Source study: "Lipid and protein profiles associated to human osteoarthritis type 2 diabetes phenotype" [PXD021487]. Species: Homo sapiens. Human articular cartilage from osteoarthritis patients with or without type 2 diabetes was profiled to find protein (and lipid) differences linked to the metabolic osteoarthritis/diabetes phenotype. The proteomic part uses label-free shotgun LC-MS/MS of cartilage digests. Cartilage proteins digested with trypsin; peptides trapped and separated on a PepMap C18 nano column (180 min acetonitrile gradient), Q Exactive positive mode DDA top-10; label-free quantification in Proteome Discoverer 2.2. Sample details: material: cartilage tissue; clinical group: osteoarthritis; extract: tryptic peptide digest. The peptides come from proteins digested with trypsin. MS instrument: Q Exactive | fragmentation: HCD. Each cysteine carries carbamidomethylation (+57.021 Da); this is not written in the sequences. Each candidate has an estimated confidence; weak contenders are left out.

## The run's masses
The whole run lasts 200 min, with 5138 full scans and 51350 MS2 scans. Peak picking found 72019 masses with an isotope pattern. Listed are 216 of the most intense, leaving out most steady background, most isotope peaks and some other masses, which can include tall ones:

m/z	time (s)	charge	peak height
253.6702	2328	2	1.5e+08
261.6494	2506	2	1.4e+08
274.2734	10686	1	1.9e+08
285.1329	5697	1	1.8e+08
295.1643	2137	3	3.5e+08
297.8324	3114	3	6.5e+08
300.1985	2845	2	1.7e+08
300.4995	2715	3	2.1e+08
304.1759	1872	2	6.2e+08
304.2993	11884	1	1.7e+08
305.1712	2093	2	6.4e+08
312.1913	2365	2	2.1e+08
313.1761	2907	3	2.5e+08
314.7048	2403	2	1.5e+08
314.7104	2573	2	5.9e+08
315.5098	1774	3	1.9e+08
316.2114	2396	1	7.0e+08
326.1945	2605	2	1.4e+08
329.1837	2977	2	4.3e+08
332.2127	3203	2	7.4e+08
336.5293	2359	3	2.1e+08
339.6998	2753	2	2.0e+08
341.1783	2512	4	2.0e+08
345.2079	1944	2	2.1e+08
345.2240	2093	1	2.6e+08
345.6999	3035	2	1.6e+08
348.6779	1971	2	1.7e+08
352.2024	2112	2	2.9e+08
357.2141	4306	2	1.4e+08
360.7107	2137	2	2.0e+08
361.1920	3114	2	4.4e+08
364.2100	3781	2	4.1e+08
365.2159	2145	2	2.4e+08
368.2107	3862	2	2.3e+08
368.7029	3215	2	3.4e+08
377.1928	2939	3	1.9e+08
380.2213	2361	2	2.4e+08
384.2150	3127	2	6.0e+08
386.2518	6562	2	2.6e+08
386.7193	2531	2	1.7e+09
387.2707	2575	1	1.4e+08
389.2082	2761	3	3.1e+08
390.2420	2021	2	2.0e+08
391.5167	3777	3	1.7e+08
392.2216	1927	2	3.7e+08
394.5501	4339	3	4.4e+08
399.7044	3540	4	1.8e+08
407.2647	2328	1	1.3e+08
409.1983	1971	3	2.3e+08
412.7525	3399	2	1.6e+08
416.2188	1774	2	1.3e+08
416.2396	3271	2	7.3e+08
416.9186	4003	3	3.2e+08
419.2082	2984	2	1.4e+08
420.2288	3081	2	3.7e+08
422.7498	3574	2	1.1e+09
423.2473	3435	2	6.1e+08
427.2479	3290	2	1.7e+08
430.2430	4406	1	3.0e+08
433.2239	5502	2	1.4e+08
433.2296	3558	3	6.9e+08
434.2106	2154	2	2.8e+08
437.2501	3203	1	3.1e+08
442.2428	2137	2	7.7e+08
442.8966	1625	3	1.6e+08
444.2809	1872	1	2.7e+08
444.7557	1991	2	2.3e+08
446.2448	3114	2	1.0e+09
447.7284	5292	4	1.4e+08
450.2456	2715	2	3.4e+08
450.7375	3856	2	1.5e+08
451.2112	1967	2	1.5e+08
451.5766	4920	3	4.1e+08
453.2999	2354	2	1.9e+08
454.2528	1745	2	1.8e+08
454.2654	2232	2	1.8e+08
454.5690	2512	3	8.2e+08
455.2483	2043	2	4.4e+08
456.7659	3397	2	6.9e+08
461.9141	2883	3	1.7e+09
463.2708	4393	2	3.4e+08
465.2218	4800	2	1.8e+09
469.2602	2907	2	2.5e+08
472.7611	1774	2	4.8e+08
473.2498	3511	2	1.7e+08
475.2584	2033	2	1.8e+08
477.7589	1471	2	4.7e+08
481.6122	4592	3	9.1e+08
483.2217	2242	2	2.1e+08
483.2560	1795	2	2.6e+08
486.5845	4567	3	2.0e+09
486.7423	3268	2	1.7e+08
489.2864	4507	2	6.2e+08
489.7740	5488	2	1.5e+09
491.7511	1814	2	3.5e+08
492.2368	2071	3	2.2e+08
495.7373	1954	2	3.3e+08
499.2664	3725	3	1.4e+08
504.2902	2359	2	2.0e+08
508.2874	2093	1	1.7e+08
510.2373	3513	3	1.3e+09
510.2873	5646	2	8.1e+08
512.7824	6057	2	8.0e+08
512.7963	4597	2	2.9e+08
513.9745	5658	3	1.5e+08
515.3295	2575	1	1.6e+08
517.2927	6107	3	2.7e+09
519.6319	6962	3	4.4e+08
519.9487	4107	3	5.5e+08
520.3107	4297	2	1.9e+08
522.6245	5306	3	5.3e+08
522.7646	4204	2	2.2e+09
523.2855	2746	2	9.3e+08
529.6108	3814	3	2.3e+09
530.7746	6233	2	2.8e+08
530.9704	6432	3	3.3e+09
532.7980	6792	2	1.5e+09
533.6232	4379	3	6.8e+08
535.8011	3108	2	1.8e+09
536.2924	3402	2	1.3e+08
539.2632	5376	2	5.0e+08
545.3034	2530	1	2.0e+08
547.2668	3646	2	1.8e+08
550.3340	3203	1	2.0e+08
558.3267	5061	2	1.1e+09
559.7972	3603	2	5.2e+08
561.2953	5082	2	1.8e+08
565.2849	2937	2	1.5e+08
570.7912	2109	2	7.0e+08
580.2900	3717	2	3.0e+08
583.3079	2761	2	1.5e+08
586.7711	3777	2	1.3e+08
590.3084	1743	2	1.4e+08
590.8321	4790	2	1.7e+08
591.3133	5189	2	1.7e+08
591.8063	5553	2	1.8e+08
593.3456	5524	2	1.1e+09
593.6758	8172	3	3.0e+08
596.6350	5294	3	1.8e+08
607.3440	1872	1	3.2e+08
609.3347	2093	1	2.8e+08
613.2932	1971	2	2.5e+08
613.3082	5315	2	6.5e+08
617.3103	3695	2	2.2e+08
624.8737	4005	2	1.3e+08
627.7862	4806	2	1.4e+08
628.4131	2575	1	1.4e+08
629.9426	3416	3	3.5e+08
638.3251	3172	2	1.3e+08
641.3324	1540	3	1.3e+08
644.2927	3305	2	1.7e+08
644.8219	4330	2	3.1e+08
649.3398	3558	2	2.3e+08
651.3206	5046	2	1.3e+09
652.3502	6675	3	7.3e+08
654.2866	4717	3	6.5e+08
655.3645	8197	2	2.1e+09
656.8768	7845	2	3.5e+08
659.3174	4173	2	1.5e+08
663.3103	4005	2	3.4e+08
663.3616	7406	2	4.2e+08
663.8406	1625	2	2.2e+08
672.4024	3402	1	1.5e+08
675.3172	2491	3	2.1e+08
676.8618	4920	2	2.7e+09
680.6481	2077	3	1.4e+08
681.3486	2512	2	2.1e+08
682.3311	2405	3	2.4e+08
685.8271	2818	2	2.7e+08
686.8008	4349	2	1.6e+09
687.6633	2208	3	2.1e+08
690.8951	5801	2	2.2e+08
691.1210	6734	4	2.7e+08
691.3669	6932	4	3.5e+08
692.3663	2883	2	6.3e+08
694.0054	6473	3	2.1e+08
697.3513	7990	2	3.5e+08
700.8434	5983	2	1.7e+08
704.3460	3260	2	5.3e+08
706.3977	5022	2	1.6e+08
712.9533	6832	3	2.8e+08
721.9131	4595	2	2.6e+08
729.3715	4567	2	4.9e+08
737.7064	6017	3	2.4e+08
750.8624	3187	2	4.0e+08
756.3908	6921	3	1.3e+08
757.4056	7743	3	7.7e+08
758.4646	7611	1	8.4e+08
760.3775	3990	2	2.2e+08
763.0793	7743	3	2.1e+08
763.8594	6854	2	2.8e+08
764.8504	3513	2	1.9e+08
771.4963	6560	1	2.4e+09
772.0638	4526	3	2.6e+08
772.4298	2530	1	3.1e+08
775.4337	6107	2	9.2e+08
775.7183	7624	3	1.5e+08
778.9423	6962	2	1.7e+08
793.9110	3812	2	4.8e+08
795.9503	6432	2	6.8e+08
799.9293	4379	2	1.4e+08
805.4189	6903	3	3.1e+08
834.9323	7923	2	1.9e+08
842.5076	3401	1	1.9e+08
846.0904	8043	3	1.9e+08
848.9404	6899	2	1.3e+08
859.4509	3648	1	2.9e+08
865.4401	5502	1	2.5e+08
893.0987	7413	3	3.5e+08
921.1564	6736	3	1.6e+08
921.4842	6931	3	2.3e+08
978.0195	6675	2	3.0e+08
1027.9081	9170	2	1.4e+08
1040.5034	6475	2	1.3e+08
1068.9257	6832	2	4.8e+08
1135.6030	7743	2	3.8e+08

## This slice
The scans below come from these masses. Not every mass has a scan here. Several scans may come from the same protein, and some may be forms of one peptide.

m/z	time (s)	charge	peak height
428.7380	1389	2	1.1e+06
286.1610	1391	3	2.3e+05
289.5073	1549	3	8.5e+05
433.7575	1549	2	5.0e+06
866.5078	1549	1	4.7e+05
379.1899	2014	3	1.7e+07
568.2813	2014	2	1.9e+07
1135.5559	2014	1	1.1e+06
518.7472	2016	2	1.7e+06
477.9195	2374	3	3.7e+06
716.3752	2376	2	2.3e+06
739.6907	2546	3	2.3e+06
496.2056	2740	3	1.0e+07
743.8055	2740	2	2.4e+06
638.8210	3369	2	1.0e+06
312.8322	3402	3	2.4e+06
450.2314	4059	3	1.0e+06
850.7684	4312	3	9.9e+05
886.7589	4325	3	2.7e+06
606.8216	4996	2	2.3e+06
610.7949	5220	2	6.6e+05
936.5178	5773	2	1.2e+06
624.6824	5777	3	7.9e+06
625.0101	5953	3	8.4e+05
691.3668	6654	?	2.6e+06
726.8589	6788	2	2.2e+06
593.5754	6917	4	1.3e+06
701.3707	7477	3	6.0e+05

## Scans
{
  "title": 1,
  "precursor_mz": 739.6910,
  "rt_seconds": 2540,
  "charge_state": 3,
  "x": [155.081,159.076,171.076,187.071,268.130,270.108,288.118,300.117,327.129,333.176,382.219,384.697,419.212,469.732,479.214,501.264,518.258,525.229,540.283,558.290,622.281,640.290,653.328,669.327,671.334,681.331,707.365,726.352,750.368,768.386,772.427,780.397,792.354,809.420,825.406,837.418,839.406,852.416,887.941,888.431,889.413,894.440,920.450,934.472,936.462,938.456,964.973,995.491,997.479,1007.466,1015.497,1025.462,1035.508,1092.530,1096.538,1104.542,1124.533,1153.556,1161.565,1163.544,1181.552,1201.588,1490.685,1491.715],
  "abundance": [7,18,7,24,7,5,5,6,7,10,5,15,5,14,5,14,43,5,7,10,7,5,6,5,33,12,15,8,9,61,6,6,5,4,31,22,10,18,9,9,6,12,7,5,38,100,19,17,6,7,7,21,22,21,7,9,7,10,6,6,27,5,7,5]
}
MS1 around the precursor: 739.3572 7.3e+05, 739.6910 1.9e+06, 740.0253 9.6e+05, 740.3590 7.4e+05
Peak identities: no ion series assigned
Best hit: unidentified

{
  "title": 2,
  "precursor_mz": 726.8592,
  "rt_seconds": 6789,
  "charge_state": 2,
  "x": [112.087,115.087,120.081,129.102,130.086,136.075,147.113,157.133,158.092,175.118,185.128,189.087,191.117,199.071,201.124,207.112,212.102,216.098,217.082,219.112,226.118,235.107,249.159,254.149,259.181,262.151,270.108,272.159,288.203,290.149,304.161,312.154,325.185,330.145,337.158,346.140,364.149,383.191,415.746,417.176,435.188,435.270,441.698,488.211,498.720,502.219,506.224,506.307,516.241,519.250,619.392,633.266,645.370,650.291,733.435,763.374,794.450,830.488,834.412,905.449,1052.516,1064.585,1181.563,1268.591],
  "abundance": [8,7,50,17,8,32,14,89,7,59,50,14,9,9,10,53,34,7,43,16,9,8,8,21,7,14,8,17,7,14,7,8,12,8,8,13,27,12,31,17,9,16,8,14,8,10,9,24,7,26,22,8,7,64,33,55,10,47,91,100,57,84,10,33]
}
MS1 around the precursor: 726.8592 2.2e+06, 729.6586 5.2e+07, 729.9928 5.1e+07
Peak identities: immonium R-NH3 (112.087), immonium F (120.081), a2 (157.133), y1-NH3 (158.092), y1 (175.118), b2 (185.128), internal SE-CO (189.087), internal FA-CO (191.117), internal SE-H2O (199.071), internal LS (201.124), internal NT (216.098), internal SE (217.082), internal FA (219.112), b3-H2O (254.149), b3 (272.159), internal FAA (290.149), y2 (304.161), internal SEF-H2O (346.140), internal SEF (364.149), b4-H2O (383.191), internal SEFA (435.188), y4-NH3 (502.219), y4 (519.250), y5-NH3 (633.266), y5 (650.291), y6 (763.374), y7 (834.412), y8 (905.449), y9 (1052.516), y10 (1181.563), y11 (1268.591)
Best hit: ALSEFAALMNTER - very strong, 99%

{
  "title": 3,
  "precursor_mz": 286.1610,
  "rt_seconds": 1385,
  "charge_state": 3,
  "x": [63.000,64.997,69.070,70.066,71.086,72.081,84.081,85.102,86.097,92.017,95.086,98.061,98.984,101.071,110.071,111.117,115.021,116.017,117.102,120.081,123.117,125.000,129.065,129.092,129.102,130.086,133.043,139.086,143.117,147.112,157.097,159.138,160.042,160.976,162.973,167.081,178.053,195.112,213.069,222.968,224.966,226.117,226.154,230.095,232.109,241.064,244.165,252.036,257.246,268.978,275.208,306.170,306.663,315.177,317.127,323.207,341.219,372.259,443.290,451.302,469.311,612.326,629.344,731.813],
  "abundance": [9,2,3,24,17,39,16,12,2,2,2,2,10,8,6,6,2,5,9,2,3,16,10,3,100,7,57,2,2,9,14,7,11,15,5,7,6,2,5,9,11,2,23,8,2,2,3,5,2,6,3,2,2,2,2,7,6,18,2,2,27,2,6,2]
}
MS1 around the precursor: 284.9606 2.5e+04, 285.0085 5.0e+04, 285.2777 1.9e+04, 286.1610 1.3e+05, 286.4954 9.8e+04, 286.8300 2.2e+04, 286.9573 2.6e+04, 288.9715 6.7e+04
Peak identities: immonium P (70.066), immonium V (72.081), immonium K-NH3 (84.081), a2 (101.071), b2 (129.065), y1-H2O (129.102), y1-NH3 (130.086), immonium C(cam) (133.043), y1 (147.112), y2 (275.208), y5-NH3 2+ (306.663), y5 2+ (315.177), internal GVC (317.127), internal PPK (323.207), y3 (372.259), y4-H2O (451.302), y4 (469.311), y5-NH3 (612.326), y5 (629.344)
Best hit: AGVCPPKK - very strong, 99%

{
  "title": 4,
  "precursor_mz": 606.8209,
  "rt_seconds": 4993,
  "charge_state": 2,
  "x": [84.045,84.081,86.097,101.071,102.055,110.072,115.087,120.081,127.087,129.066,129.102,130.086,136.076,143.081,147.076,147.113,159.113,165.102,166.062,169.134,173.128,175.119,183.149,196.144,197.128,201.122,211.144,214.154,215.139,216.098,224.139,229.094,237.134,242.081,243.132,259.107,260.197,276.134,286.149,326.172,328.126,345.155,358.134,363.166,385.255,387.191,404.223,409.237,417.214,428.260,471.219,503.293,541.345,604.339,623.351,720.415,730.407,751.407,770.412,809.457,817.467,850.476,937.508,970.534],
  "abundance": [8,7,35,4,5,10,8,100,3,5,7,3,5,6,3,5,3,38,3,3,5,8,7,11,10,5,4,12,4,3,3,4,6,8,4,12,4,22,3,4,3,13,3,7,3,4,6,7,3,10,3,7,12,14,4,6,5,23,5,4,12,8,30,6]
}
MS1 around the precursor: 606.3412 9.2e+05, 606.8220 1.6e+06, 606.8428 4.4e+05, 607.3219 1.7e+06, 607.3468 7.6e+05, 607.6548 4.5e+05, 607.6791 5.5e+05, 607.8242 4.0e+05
Peak identities: immonium Q-NH3 (84.045), immonium Q (101.071), immonium F (120.081), y1-H2O (129.066), y1 (147.076), internal TV-CO (173.128), internal TV (201.122), internal QS (216.098), b2-NH3 (259.107), b2 (276.134), y2-NH3 (286.149), b3-H2O (345.155), b3 (363.166), y3 (404.223), y4 (503.293), y5 (604.339), y6 (751.407), y7 (850.476), y8 (937.508)
Best hit: FQSVFTVTRQ - very strong, 99%

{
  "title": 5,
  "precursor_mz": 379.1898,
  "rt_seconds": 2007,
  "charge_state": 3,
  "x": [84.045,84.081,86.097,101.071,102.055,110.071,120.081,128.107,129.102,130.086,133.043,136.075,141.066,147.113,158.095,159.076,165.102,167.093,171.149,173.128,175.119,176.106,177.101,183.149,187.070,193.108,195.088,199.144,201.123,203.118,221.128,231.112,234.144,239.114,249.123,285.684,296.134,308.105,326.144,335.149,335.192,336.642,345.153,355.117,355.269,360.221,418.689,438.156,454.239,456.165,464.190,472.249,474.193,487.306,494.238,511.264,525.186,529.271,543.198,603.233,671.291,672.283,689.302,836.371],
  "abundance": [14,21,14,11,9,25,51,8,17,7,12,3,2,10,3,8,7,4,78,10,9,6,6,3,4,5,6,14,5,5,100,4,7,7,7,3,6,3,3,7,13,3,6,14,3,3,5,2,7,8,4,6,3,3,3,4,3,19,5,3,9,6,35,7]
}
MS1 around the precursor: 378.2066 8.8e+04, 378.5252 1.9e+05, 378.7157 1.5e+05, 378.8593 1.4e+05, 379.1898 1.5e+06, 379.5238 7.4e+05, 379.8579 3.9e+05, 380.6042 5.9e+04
Peak identities: immonium K-NH3 (84.081), immonium H (110.071), immonium F (120.081), y1-H2O (129.102), y1-NH3 (130.086), immonium C(cam) (133.043), y1 (147.113), internal GH-CO (167.093), a2 (171.149), internal VT-CO (173.128), internal GH (195.088), b2 (199.144), internal VT (201.123), internal TF-CO (221.128), internal TF-H2O (231.112), y2 (234.144), internal HT (239.114), internal TF (249.123), internal GHT (296.134), internal FC (308.105), internal HTS (326.144), y3 (335.192), y6-NH3 2+ (336.642), y6 2+ (345.153), internal CGH (355.117), y7 2+ (418.689), y4-H2O (454.239), internal CGHT (456.165), y4 (472.249), y5-H2O (511.264), y5 (529.271), y6-H2O (671.291), y6 (689.302), y7 (836.371)
Best hit: VVTFCGHTSK - very strong, 99%

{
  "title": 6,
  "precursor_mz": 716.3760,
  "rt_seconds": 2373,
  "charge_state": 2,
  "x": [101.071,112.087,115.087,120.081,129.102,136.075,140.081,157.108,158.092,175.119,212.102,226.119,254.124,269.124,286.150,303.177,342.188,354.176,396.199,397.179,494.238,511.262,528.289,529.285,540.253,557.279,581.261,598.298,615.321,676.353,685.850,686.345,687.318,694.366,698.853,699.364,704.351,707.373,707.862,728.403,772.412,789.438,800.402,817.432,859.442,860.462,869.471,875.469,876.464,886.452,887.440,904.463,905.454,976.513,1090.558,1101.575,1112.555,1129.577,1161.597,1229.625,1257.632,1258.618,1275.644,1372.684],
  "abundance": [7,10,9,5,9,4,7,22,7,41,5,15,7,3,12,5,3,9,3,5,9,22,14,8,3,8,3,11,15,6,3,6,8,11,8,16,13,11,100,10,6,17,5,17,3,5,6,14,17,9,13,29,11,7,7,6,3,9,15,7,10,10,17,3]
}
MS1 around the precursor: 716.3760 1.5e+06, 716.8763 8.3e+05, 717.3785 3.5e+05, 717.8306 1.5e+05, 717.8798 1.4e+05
Peak identities: immonium Q (101.071), immonium R-NH3 (112.087), immonium F (120.081), y1-H2O (157.108), y1-NH3 (158.092), y1 (175.119), internal PQ (226.119), b2-NH3 (254.124), y2-NH3 (286.150), y2 (303.177), b3 (342.188), internal PQQ (354.176), y4-NH3 (511.262), y4 (528.289), a5 (529.285), b5-NH3 (540.253), b5 (557.279), y5-NH3 (598.298), y5 (615.321), a6 (676.353), b6-H2O (686.345), b6-NH3 (687.318), b6 (704.351), prec-H2O 2+ (707.373), prec-NH3 2+ (707.862), y6 (728.403), a7 (789.438), b7-NH3 (800.402), b7 (817.432), y7 (875.469), a8 (876.464), b8-H2O (886.452), b8-NH3 (887.440), b8 (904.463), y8 (976.513), y9 (1090.558), a10 (1101.575), b10-NH3 (1112.555), b10 (1129.577), y10 (1161.597), b11 (1257.632), y11-NH3 (1258.618), y11 (1275.644)
Best hit: RNANTFISPQQR - very strong, 99%

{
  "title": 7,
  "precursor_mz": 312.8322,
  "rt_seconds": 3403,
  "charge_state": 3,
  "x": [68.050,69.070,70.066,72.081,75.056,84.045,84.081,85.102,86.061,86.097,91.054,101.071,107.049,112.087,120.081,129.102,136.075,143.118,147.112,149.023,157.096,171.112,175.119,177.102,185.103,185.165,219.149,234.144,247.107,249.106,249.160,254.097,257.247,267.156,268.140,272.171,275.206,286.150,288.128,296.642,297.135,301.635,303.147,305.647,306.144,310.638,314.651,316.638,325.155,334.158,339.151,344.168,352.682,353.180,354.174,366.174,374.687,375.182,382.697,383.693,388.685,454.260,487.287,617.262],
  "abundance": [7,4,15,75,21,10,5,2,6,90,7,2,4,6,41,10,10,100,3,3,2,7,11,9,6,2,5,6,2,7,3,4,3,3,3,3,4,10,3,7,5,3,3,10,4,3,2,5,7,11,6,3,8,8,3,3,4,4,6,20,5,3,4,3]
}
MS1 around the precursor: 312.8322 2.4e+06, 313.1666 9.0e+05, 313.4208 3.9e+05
Peak identities: immonium K-NH3 (84.081), immonium L/I (86.097), y1-H2O (129.102), a2 (143.118), y1 (147.112), b2 (171.112), y7-H2O 2+ (374.687), y7-NH3 2+ (375.182), y7 2+ (383.693)
Best hit: LGSSMNSIK - weak, 45%

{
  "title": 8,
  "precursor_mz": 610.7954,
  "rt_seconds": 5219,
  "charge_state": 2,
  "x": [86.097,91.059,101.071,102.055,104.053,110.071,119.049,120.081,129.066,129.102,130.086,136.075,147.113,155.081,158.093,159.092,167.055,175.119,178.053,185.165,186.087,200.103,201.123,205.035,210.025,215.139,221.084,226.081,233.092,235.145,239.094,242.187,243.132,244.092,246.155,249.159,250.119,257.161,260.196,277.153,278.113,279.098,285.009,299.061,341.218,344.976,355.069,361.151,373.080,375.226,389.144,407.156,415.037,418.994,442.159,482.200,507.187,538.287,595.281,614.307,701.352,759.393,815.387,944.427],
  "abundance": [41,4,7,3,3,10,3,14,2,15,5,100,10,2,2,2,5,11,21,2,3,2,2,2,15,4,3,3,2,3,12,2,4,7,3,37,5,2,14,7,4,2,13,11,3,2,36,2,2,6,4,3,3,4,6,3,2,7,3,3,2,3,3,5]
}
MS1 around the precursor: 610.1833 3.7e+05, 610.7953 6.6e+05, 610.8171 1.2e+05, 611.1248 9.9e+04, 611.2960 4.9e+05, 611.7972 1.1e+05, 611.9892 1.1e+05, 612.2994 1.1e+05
Peak identities: immonium L/I (86.097), immonium E (102.055), y1-H2O (129.102), y1-NH3 (130.086), immonium Y (136.075), y1 (147.113), internal LE-CO (215.139), internal EN-H2O (226.081), y2-H2O (242.187), internal LE (243.132), internal EN (244.092), a2 (249.159), internal NY-CO (250.119), y2 (260.196), b2 (277.153), internal NY (278.113), internal YD (279.098), y3 (375.226), internal ENY-H2O (389.144), internal ENY (407.156), internal YYD (442.159), y4 (538.287), y5 (701.352), y6 (815.387), y7 (944.427)
Best hit: YLENYYDLK - very strong, 99%

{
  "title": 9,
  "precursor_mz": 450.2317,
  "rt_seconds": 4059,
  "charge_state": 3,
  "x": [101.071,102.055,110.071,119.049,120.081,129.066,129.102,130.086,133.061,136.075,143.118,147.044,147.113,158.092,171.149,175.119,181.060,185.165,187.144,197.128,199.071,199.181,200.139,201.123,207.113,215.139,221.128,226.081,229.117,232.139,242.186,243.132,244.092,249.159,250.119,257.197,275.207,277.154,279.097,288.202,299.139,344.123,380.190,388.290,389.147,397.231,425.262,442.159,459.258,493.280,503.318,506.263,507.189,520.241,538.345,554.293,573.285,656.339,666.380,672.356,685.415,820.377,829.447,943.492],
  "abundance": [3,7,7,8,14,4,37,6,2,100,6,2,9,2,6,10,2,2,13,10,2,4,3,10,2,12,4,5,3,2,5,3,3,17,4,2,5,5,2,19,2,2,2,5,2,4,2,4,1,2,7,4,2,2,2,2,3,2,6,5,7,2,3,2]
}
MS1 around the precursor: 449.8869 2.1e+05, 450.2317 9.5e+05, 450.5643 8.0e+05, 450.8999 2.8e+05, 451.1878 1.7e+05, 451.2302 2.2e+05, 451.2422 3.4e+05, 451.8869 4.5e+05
Relative to scan 8, the neutral mass is about 128.10 Da heavier. The peaks in common include scan 8's b2 and y1. Moved by the same mass: scan 8's y2 to 388.290 (y3 here), y3 to 503.318 (y4 here), y4 to 666.380 (y5 here), y5 to 829.447 (y6 here), y6 to 943.492 (y7 here).
Peak identities: immonium E (102.055), y1-H2O (129.102), y1-NH3 (130.086), immonium Y (136.075), y1 (147.113), a2 (249.159), y2-H2O (257.197), y2 (275.207), b2 (277.154), y3 (388.290), internal YYD (442.159), y4 (503.318), b4 (520.241), y5 (666.380), y6 (829.447), y7 (943.492)
Best hit: YLENYYDLKK - very strong, 99%

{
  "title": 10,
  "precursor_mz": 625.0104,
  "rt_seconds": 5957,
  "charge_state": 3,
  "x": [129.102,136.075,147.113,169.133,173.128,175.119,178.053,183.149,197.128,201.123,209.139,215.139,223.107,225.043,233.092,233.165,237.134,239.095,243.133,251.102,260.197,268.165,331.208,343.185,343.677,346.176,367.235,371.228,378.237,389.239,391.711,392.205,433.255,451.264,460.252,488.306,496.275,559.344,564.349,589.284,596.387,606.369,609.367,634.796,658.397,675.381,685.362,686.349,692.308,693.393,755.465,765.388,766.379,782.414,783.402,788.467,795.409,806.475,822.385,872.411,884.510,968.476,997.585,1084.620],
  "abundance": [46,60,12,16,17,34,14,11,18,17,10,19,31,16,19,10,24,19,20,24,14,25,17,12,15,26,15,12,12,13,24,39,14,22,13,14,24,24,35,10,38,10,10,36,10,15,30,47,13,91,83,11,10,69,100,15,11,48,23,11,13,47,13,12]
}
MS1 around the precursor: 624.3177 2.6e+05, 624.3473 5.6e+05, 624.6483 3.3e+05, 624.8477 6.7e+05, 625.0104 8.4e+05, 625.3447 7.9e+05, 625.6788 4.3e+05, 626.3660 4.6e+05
Peak identities: y1 (175.119), a2 (209.139), b2 (237.134), y3 (331.208), y6 2+ (343.677), y7 2+ (392.205), b4-H2O (433.255), b4 (451.264), y4 (460.252), b5 (564.349), b6-H2O (675.381), y6 (686.349), b6 (693.393), y7-H2O (765.388), y7-NH3 (766.379), y7 (783.402), b7-H2O (788.467), b7 (806.475), y9 (968.476)
Best hit: HVTIIELVGQPPQ(deam)EVGR - strong, 90%; HVTIIELVGQ(deam)PPQEVGR - very weak, 10%
The fragments leave the site open.

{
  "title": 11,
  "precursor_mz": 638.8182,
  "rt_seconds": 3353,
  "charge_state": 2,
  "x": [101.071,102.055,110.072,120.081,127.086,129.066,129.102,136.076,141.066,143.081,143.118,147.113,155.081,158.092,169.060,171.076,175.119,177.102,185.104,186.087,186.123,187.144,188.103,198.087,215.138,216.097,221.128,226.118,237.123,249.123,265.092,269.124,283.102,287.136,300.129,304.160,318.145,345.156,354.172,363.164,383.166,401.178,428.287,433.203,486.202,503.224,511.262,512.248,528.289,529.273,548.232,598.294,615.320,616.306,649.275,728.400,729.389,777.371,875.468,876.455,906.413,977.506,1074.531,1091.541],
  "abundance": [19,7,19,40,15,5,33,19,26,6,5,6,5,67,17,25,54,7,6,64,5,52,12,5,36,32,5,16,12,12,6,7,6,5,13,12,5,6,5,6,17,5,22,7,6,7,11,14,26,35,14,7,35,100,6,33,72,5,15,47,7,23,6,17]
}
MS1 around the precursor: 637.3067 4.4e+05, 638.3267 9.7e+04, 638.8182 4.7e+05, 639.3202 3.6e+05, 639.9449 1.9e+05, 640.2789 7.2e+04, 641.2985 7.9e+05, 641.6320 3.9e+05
Peak identities: immonium Q (101.071), immonium F (120.081), a2 (158.092), b2-NH3 (169.060), y1 (175.119), b2 (186.087), internal NT-CO (188.103), internal NT-H2O (198.087), internal NT (216.097), internal TF-CO (221.128), internal PQ (226.118), internal TF (249.123), b3-NH3 (283.102), y2-NH3 (287.136), b3 (300.129), y2 (304.160), internal NTF-H2O (345.156), internal NTF (363.164), b4-H2O (383.166), b4 (401.178), y4-H2O (511.262), y4-NH3 (512.248), y4 (529.273), y5-H2O (598.294), y5 (616.306), y6 (729.389), y7 (876.455), y8 (977.506), y9-NH3 (1074.531), y9 (1091.541)
Best hit: NANTFISPQQ(deam)R - strong, 95%

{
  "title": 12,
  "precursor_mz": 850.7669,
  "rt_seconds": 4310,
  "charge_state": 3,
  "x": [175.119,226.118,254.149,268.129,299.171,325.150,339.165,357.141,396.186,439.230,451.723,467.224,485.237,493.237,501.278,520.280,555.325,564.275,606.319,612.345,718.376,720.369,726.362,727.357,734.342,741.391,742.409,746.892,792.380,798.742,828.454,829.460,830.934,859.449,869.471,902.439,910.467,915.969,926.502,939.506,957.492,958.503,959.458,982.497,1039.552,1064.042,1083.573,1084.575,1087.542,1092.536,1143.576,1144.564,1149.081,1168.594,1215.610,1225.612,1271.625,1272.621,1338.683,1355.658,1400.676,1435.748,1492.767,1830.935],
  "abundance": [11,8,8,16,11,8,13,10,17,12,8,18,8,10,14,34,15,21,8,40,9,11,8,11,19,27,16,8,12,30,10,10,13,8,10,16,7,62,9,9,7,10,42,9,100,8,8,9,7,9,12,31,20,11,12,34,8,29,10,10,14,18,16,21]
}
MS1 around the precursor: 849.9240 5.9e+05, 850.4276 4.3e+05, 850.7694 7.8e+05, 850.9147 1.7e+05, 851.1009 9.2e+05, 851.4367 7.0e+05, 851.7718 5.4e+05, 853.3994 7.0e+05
Peak identities: y1 (175.119), internal GPA (226.118), b3 (254.149), internal GPP(ox) (268.129), internal P(ox)GK (299.171), internal GPP(ox)G (325.150), internal P(ox)GPA (339.165), internal GEP(ox)G (357.141), internal P(ox)GPAG (396.186), internal P(ox)GPAGA (467.224), internal P(ox)GKEG (485.237), internal PP(ox)GPAG (493.237), y10 2+ (520.280), y5 (555.325), y6 (612.345), y14 2+ (718.376), b9 (720.369), y7 (741.391), y15 2+ (746.892), y26 3+ (798.742), y17 2+ (830.934), y18 2+ (859.449), y8 (869.471), y19 2+ (915.969), y9 (926.502), y10 (1039.552), y23 2+ (1064.042), y25 2+ (1149.081), y11 (1168.594), y12 (1225.612), y13 (1338.683), y14 (1435.748), y15 (1492.767), y19 (1830.935)
Best hit: VGPP(ox)GPAGAP(ox)GPAGPLGEP(ox)GKEGPP(ox)GLR - moderate, 70%

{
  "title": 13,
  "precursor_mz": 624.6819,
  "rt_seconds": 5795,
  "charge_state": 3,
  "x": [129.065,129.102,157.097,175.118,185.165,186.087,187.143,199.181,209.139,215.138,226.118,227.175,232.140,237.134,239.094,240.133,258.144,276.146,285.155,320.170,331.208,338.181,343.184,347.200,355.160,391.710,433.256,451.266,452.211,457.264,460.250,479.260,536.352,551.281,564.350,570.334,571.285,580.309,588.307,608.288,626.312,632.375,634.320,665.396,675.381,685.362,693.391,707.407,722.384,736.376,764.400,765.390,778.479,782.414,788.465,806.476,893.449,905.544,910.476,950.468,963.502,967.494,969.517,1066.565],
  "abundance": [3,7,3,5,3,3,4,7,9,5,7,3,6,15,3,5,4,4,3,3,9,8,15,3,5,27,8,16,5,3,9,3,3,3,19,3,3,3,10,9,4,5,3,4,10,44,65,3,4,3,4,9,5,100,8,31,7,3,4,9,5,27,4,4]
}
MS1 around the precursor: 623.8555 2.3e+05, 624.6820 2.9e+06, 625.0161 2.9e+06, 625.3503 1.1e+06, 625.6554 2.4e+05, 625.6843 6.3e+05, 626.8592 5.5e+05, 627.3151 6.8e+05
Against scan 10, the neutral mass is about 0.99 Da lighter. Recurring here: scan 10's b2, b4, b5, b6, b7, y1, y3 and y4. Shifted by that mass, divided by the ion's charge: scan 10's y6 to 685.362, y6 2+ to 343.184, y7 to 782.414, y7 2+ to 391.710, y9 to 967.494.
Peak identities: internal VG-CO (129.102), internal VG (157.097), y1 (175.118), internal GQ (186.087), internal TI-CO (187.143), internal II-CO (199.181), a2 (209.139), internal TI (215.138), internal QP (226.118), internal II (227.175), y2 (232.140), b2 (237.134), internal VGQ (285.155), b3-H2O (320.170), y3 (331.208), b3 (338.181), y6 2+ (343.184), b6 2+ (347.200), internal PQE (355.160), y7 2+ (391.710), b4-H2O (433.256), b4 (451.266), internal PPQE (452.211), internal TIIE (457.264), y4 (460.250), a5 (536.352), internal PPQEV (551.281), b5 (564.350), y5-NH3 (571.285), y5 (588.307), a6 (665.396), b6-H2O (675.381), y6 (685.362), b6 (693.391), y7-H2O (764.400), y7-NH3 (765.390), a7 (778.479), y7 (782.414), b7-H2O (788.465), b7 (806.476), y8-NH3 (893.449), b8 (905.544), y8 (910.476), y9-NH3 (950.468), y9 (967.494), y10 (1066.565)
Best hit: HVTIIELVGQPPQEVGR - very strong, 99%

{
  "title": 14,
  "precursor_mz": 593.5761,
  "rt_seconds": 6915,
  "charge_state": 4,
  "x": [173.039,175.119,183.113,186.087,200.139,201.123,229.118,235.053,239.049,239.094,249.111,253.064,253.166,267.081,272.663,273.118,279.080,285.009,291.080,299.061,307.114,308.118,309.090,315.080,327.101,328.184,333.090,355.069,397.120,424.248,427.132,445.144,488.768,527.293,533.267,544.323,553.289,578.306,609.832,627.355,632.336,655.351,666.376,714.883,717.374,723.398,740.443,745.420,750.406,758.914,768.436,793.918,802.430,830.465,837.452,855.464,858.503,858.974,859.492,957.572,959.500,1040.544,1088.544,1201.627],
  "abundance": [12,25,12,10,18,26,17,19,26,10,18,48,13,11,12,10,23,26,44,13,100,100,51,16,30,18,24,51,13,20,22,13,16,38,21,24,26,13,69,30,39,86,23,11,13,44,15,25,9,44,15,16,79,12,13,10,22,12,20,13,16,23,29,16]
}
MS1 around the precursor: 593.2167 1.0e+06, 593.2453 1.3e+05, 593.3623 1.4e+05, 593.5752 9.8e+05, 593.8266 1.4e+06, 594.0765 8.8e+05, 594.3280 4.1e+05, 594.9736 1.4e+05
Peak identities: y1 (175.119), internal LS-H2O (183.113), internal AN (186.087), internal LS (201.123), b2-NH3 (253.166), internal SAN (273.118), y6 2+ (424.248), y7 2+ (488.768), b4 (527.293), y8 2+ (553.289), y4 (578.306), y9 2+ (609.832), a5 (627.355), b5 (655.351), y10 2+ (666.376), y11-NH3 2+ (714.883), y5-NH3 (717.374), y11 2+ (723.398), a6 (740.443), y12-NH3 2+ (750.406), y12 2+ (758.914), b6 (768.436), y13-NH3 2+ (793.918), y13 2+ (802.430), y6-NH3 (830.465), b7-H2O (837.452), b7 (855.464), y14 2+ (858.974), y7-NH3 (959.500), b9 (1040.544), y8-NH3 (1088.544), y9-NH3 (1201.627)
Best hit: IREQQLSANIIEELRQFQR - very strong, 99%

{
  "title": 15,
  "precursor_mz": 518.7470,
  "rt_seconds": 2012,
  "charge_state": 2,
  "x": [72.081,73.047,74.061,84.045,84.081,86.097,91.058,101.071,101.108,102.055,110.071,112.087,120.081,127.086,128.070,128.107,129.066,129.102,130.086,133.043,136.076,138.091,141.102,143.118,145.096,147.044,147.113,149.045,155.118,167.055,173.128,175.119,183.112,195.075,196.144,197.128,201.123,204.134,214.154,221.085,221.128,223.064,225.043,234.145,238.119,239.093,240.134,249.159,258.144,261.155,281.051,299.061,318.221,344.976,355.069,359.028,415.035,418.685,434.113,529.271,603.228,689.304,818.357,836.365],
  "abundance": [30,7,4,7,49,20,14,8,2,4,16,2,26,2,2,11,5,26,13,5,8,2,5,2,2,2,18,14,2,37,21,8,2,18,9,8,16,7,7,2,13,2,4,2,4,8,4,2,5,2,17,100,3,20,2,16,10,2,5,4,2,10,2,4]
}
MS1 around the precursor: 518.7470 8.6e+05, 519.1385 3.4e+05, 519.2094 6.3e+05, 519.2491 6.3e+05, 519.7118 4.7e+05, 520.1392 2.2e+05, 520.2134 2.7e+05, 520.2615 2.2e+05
Relative to scan 5, this peptide measures about 99.07 Da lighter. The peaks in common include that scan's y1, y2, y5, y6, y7 and y7 2+.
Peak identities: immonium V (72.081), immonium T (74.061), immonium K-NH3 (84.081), immonium K (101.108), immonium H (110.071), immonium F (120.081), y1-H2O (129.102), y1-NH3 (130.086), immonium C(cam) (133.043), y1 (147.113), a2 (173.128), b2-H2O (183.112), b2 (201.123), y2 (234.145), y7 2+ (418.685), y5 (529.271), y6 (689.304), y7-H2O (818.357), y7 (836.365)
Best hit: VTFCGHTSK - moderate, 80%

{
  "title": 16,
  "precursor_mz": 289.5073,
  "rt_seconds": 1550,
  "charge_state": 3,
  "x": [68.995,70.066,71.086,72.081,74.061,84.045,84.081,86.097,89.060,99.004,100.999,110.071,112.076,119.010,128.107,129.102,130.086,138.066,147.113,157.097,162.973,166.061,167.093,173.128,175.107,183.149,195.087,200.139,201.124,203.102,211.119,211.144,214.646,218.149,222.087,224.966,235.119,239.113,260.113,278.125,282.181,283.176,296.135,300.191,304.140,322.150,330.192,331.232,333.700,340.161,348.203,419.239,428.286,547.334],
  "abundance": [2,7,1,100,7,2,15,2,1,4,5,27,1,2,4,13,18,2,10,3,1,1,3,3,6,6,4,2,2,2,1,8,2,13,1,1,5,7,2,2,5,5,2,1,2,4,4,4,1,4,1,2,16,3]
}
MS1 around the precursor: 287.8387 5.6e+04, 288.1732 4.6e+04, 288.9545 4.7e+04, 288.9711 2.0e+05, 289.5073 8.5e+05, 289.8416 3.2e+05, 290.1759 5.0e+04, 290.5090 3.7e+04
Peak identities: immonium P (70.066), immonium V (72.081), y1 2+ (74.061), immonium K-NH3 (84.081), immonium L/I (86.097), immonium H (110.071), y1-H2O (129.102), y1-NH3 (130.086), y1 (147.113), a2 (173.128), internal TT-CO (175.107), internal PL-CO (183.149), y2-H2O (200.139), b2 (201.124), internal TT (203.102), internal TH-CO (211.119), internal PL (211.144), y4 2+ (214.646), y2 (218.149), internal HP (235.119), internal TH (239.113), internal PLA (282.181), y5 2+ (283.176), internal TTH-H2O (322.150), y3 (331.232), y6 2+ (333.700), internal TTH (340.161), internal HPL (348.203), internal HPLA (419.239), y4 (428.286)
Best hit: VTTHPLAK - very strong, 99%

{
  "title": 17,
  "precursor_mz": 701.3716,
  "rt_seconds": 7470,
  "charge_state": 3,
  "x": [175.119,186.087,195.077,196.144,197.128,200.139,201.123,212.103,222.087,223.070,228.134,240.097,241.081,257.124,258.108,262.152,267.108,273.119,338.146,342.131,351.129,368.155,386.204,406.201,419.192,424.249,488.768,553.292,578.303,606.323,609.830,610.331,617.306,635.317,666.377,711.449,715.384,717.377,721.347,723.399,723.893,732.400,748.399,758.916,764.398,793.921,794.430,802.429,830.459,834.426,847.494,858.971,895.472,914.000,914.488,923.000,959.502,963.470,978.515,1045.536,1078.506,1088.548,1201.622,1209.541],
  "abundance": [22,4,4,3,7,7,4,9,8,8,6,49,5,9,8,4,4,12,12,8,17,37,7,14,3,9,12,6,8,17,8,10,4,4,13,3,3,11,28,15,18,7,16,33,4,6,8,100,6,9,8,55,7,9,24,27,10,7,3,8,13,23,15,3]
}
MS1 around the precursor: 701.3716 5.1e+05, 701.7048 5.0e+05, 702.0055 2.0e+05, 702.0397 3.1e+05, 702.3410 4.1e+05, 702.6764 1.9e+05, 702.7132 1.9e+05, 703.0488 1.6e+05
Compared with scan 14, the neutral mass is about 269.18 Da lighter. Shared peaks include that scan's y7 2+, y8 2+, y9 2+, y10 2+, y11 2+, y12 2+, y13 2+ and y14 2+. Moved by the same mass: that scan's b4 to 258.108 (b2 here).
Peak identities: y1 (175.119), internal AN (186.087), internal NI-CO (200.139), internal LS (201.123), internal NI (228.134), b2-H2O (240.097), b2-NH3 (241.081), internal QQ (257.124), b2 (258.108), internal SAN (273.119), b3-H2O (368.155), internal LSAN (386.204), y6 2+ (424.249), y7 2+ (488.768), y8 2+ (553.292), y4 (578.303), y9 2+ (609.830), y9 2+ 13C (610.331), y10 2+ (666.377), y5-NH3 (717.377), y11 2+ (723.399), y12 2+ (758.916), y13-NH3 2+ (793.921), y13 2+ (802.429), y6-NH3 (830.459), y6 (847.494), y14 2+ (858.971), y15-H2O 2+ (914.000), y15-NH3 2+ (914.488), y15 2+ (923.000), y7-NH3 (959.502), y16-NH3 2+ (978.515), y8-NH3 (1088.548), y9-NH3 (1201.622)
Best hit: EQQLSANIIEELRQFQR - very strong, 99%
Looks chimeric with: EHAPSIIFMDEIDSIGSSR, 3+, precursor 702.00. Ions: y2 (262.152), b2 (267.108), b3 (338.146), y4 (406.201), y6 (606.323), b6 (635.317), y7 (721.347), b7 (748.399), y8 (834.426), y9 (963.470), y10 (1078.506), y11 (1209.541)

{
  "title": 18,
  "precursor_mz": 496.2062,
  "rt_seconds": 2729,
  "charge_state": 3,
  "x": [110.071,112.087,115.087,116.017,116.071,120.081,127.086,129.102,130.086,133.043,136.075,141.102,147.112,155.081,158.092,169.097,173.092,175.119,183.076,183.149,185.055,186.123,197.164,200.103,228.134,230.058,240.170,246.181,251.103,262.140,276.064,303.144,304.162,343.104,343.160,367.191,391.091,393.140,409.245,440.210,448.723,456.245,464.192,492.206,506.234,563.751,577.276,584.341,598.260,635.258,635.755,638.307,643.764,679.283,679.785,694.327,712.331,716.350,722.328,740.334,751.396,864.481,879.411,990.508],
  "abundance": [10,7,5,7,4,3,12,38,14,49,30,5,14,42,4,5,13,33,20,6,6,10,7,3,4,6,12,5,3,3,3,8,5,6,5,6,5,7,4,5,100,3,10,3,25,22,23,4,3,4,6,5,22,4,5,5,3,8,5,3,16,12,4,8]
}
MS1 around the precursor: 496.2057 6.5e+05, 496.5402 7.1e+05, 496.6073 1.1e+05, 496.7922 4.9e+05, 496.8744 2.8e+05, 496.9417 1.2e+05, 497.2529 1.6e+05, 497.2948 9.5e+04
Peak identities: immonium R-NH3 (112.087), immonium C(cam) (133.043), immonium Y (136.075), y1-NH3 (158.092), a2 (173.092), y1 (175.119), b2-H2O (183.076), internal CD (276.064), y2 (304.162), b3-H2O (343.104), y5 2+ (367.191), internal CDD (391.091), y6-NH3 2+ (440.210), y6 2+ (448.723), y3 (464.192), y7 2+ (506.234), y8 2+ (563.751), y4 (577.276), y9-NH3 2+ (635.258), y9 2+ (643.764), y10 2+ (679.283), y10 2+ 13C (679.785), y5-NH3 (716.350), y6-NH3 (879.411)
Best hit: EACDDYRLCER - very strong, 99%

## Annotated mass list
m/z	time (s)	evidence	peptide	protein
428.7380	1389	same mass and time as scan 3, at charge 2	AGVCPPKK	SLPI
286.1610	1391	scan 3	AGVCPPKK	SLPI
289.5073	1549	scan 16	VTTHPLAK	PARK7
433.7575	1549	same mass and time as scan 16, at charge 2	VTTHPLAK	PARK7
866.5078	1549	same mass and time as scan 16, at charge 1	VTTHPLAK	PARK7
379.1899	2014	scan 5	VVTFCGHTSK	C1QC
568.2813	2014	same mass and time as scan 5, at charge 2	VVTFCGHTSK	C1QC
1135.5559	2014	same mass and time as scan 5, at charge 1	VVTFCGHTSK	C1QC
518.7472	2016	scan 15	VTFCGHTSK (uncertain)	C1QC, if the peptide is right
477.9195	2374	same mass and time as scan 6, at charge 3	RNANTFISPQQR	MGP
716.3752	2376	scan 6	RNANTFISPQQR	MGP
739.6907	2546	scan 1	unlabelled	-
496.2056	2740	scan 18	EACDDYRLCER	MGP
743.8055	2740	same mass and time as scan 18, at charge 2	EACDDYRLCER	MGP
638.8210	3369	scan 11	NANTFISPQQ(deam)R	MGP
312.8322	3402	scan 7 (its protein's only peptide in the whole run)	LGSSMNSIK (only a guess)	ERC2, if the peptide is right (rests on one peptide)
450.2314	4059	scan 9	YLENYYDLKK	MMP3
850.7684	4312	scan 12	VGPP(ox)GPAGAP(ox)GPAGPLGEP(ox)GKEGPP(ox)GLR (uncertain)	COL5A2, if the peptide is right
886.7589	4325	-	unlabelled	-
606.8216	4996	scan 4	FQSVFTVTRQ	C1QC
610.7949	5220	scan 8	YLENYYDLK	MMP3
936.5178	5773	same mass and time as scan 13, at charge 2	HVTIIELVGQPPQEVGR	SRPX2
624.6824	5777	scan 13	HVTIIELVGQPPQEVGR	SRPX2
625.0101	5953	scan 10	HVTIIELVGQPPQ(deam)EVGR (site uncertain)	SRPX2
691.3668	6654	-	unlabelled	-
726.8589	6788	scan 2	ALSEFAALMNTER	CD109
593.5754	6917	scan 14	IREQQLSANIIEELRQFQR	SRPX2
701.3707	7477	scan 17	EQQLSANIIEELRQFQR	SRPX2

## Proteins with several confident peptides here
- Scans 4 and 5: 2 peptides of Complement C1q subcomponent subunit C (C1QC, P02747). These scans cover residues 118-127 and 189-198 of its 245 residues. Scan 15 may belong here too.
- Scans 6, 11 and 18: 3 peptides of Matrix Gla protein (MGP, P08493). These scans cover residues 38-49 and 71-81 of its 103 residues.
- Scans 8 and 9: 2 peptides of Stromelysin-1 (MMP3, P08254). These scans cover residues 37-46 of its 477 residues.
- Scans 10, 13, 14 and 17: 3 peptides of Sushi repeat-containing protein SRPX2 (SRPX2, O60687). These scans cover residues 375-410 of its 465 residues.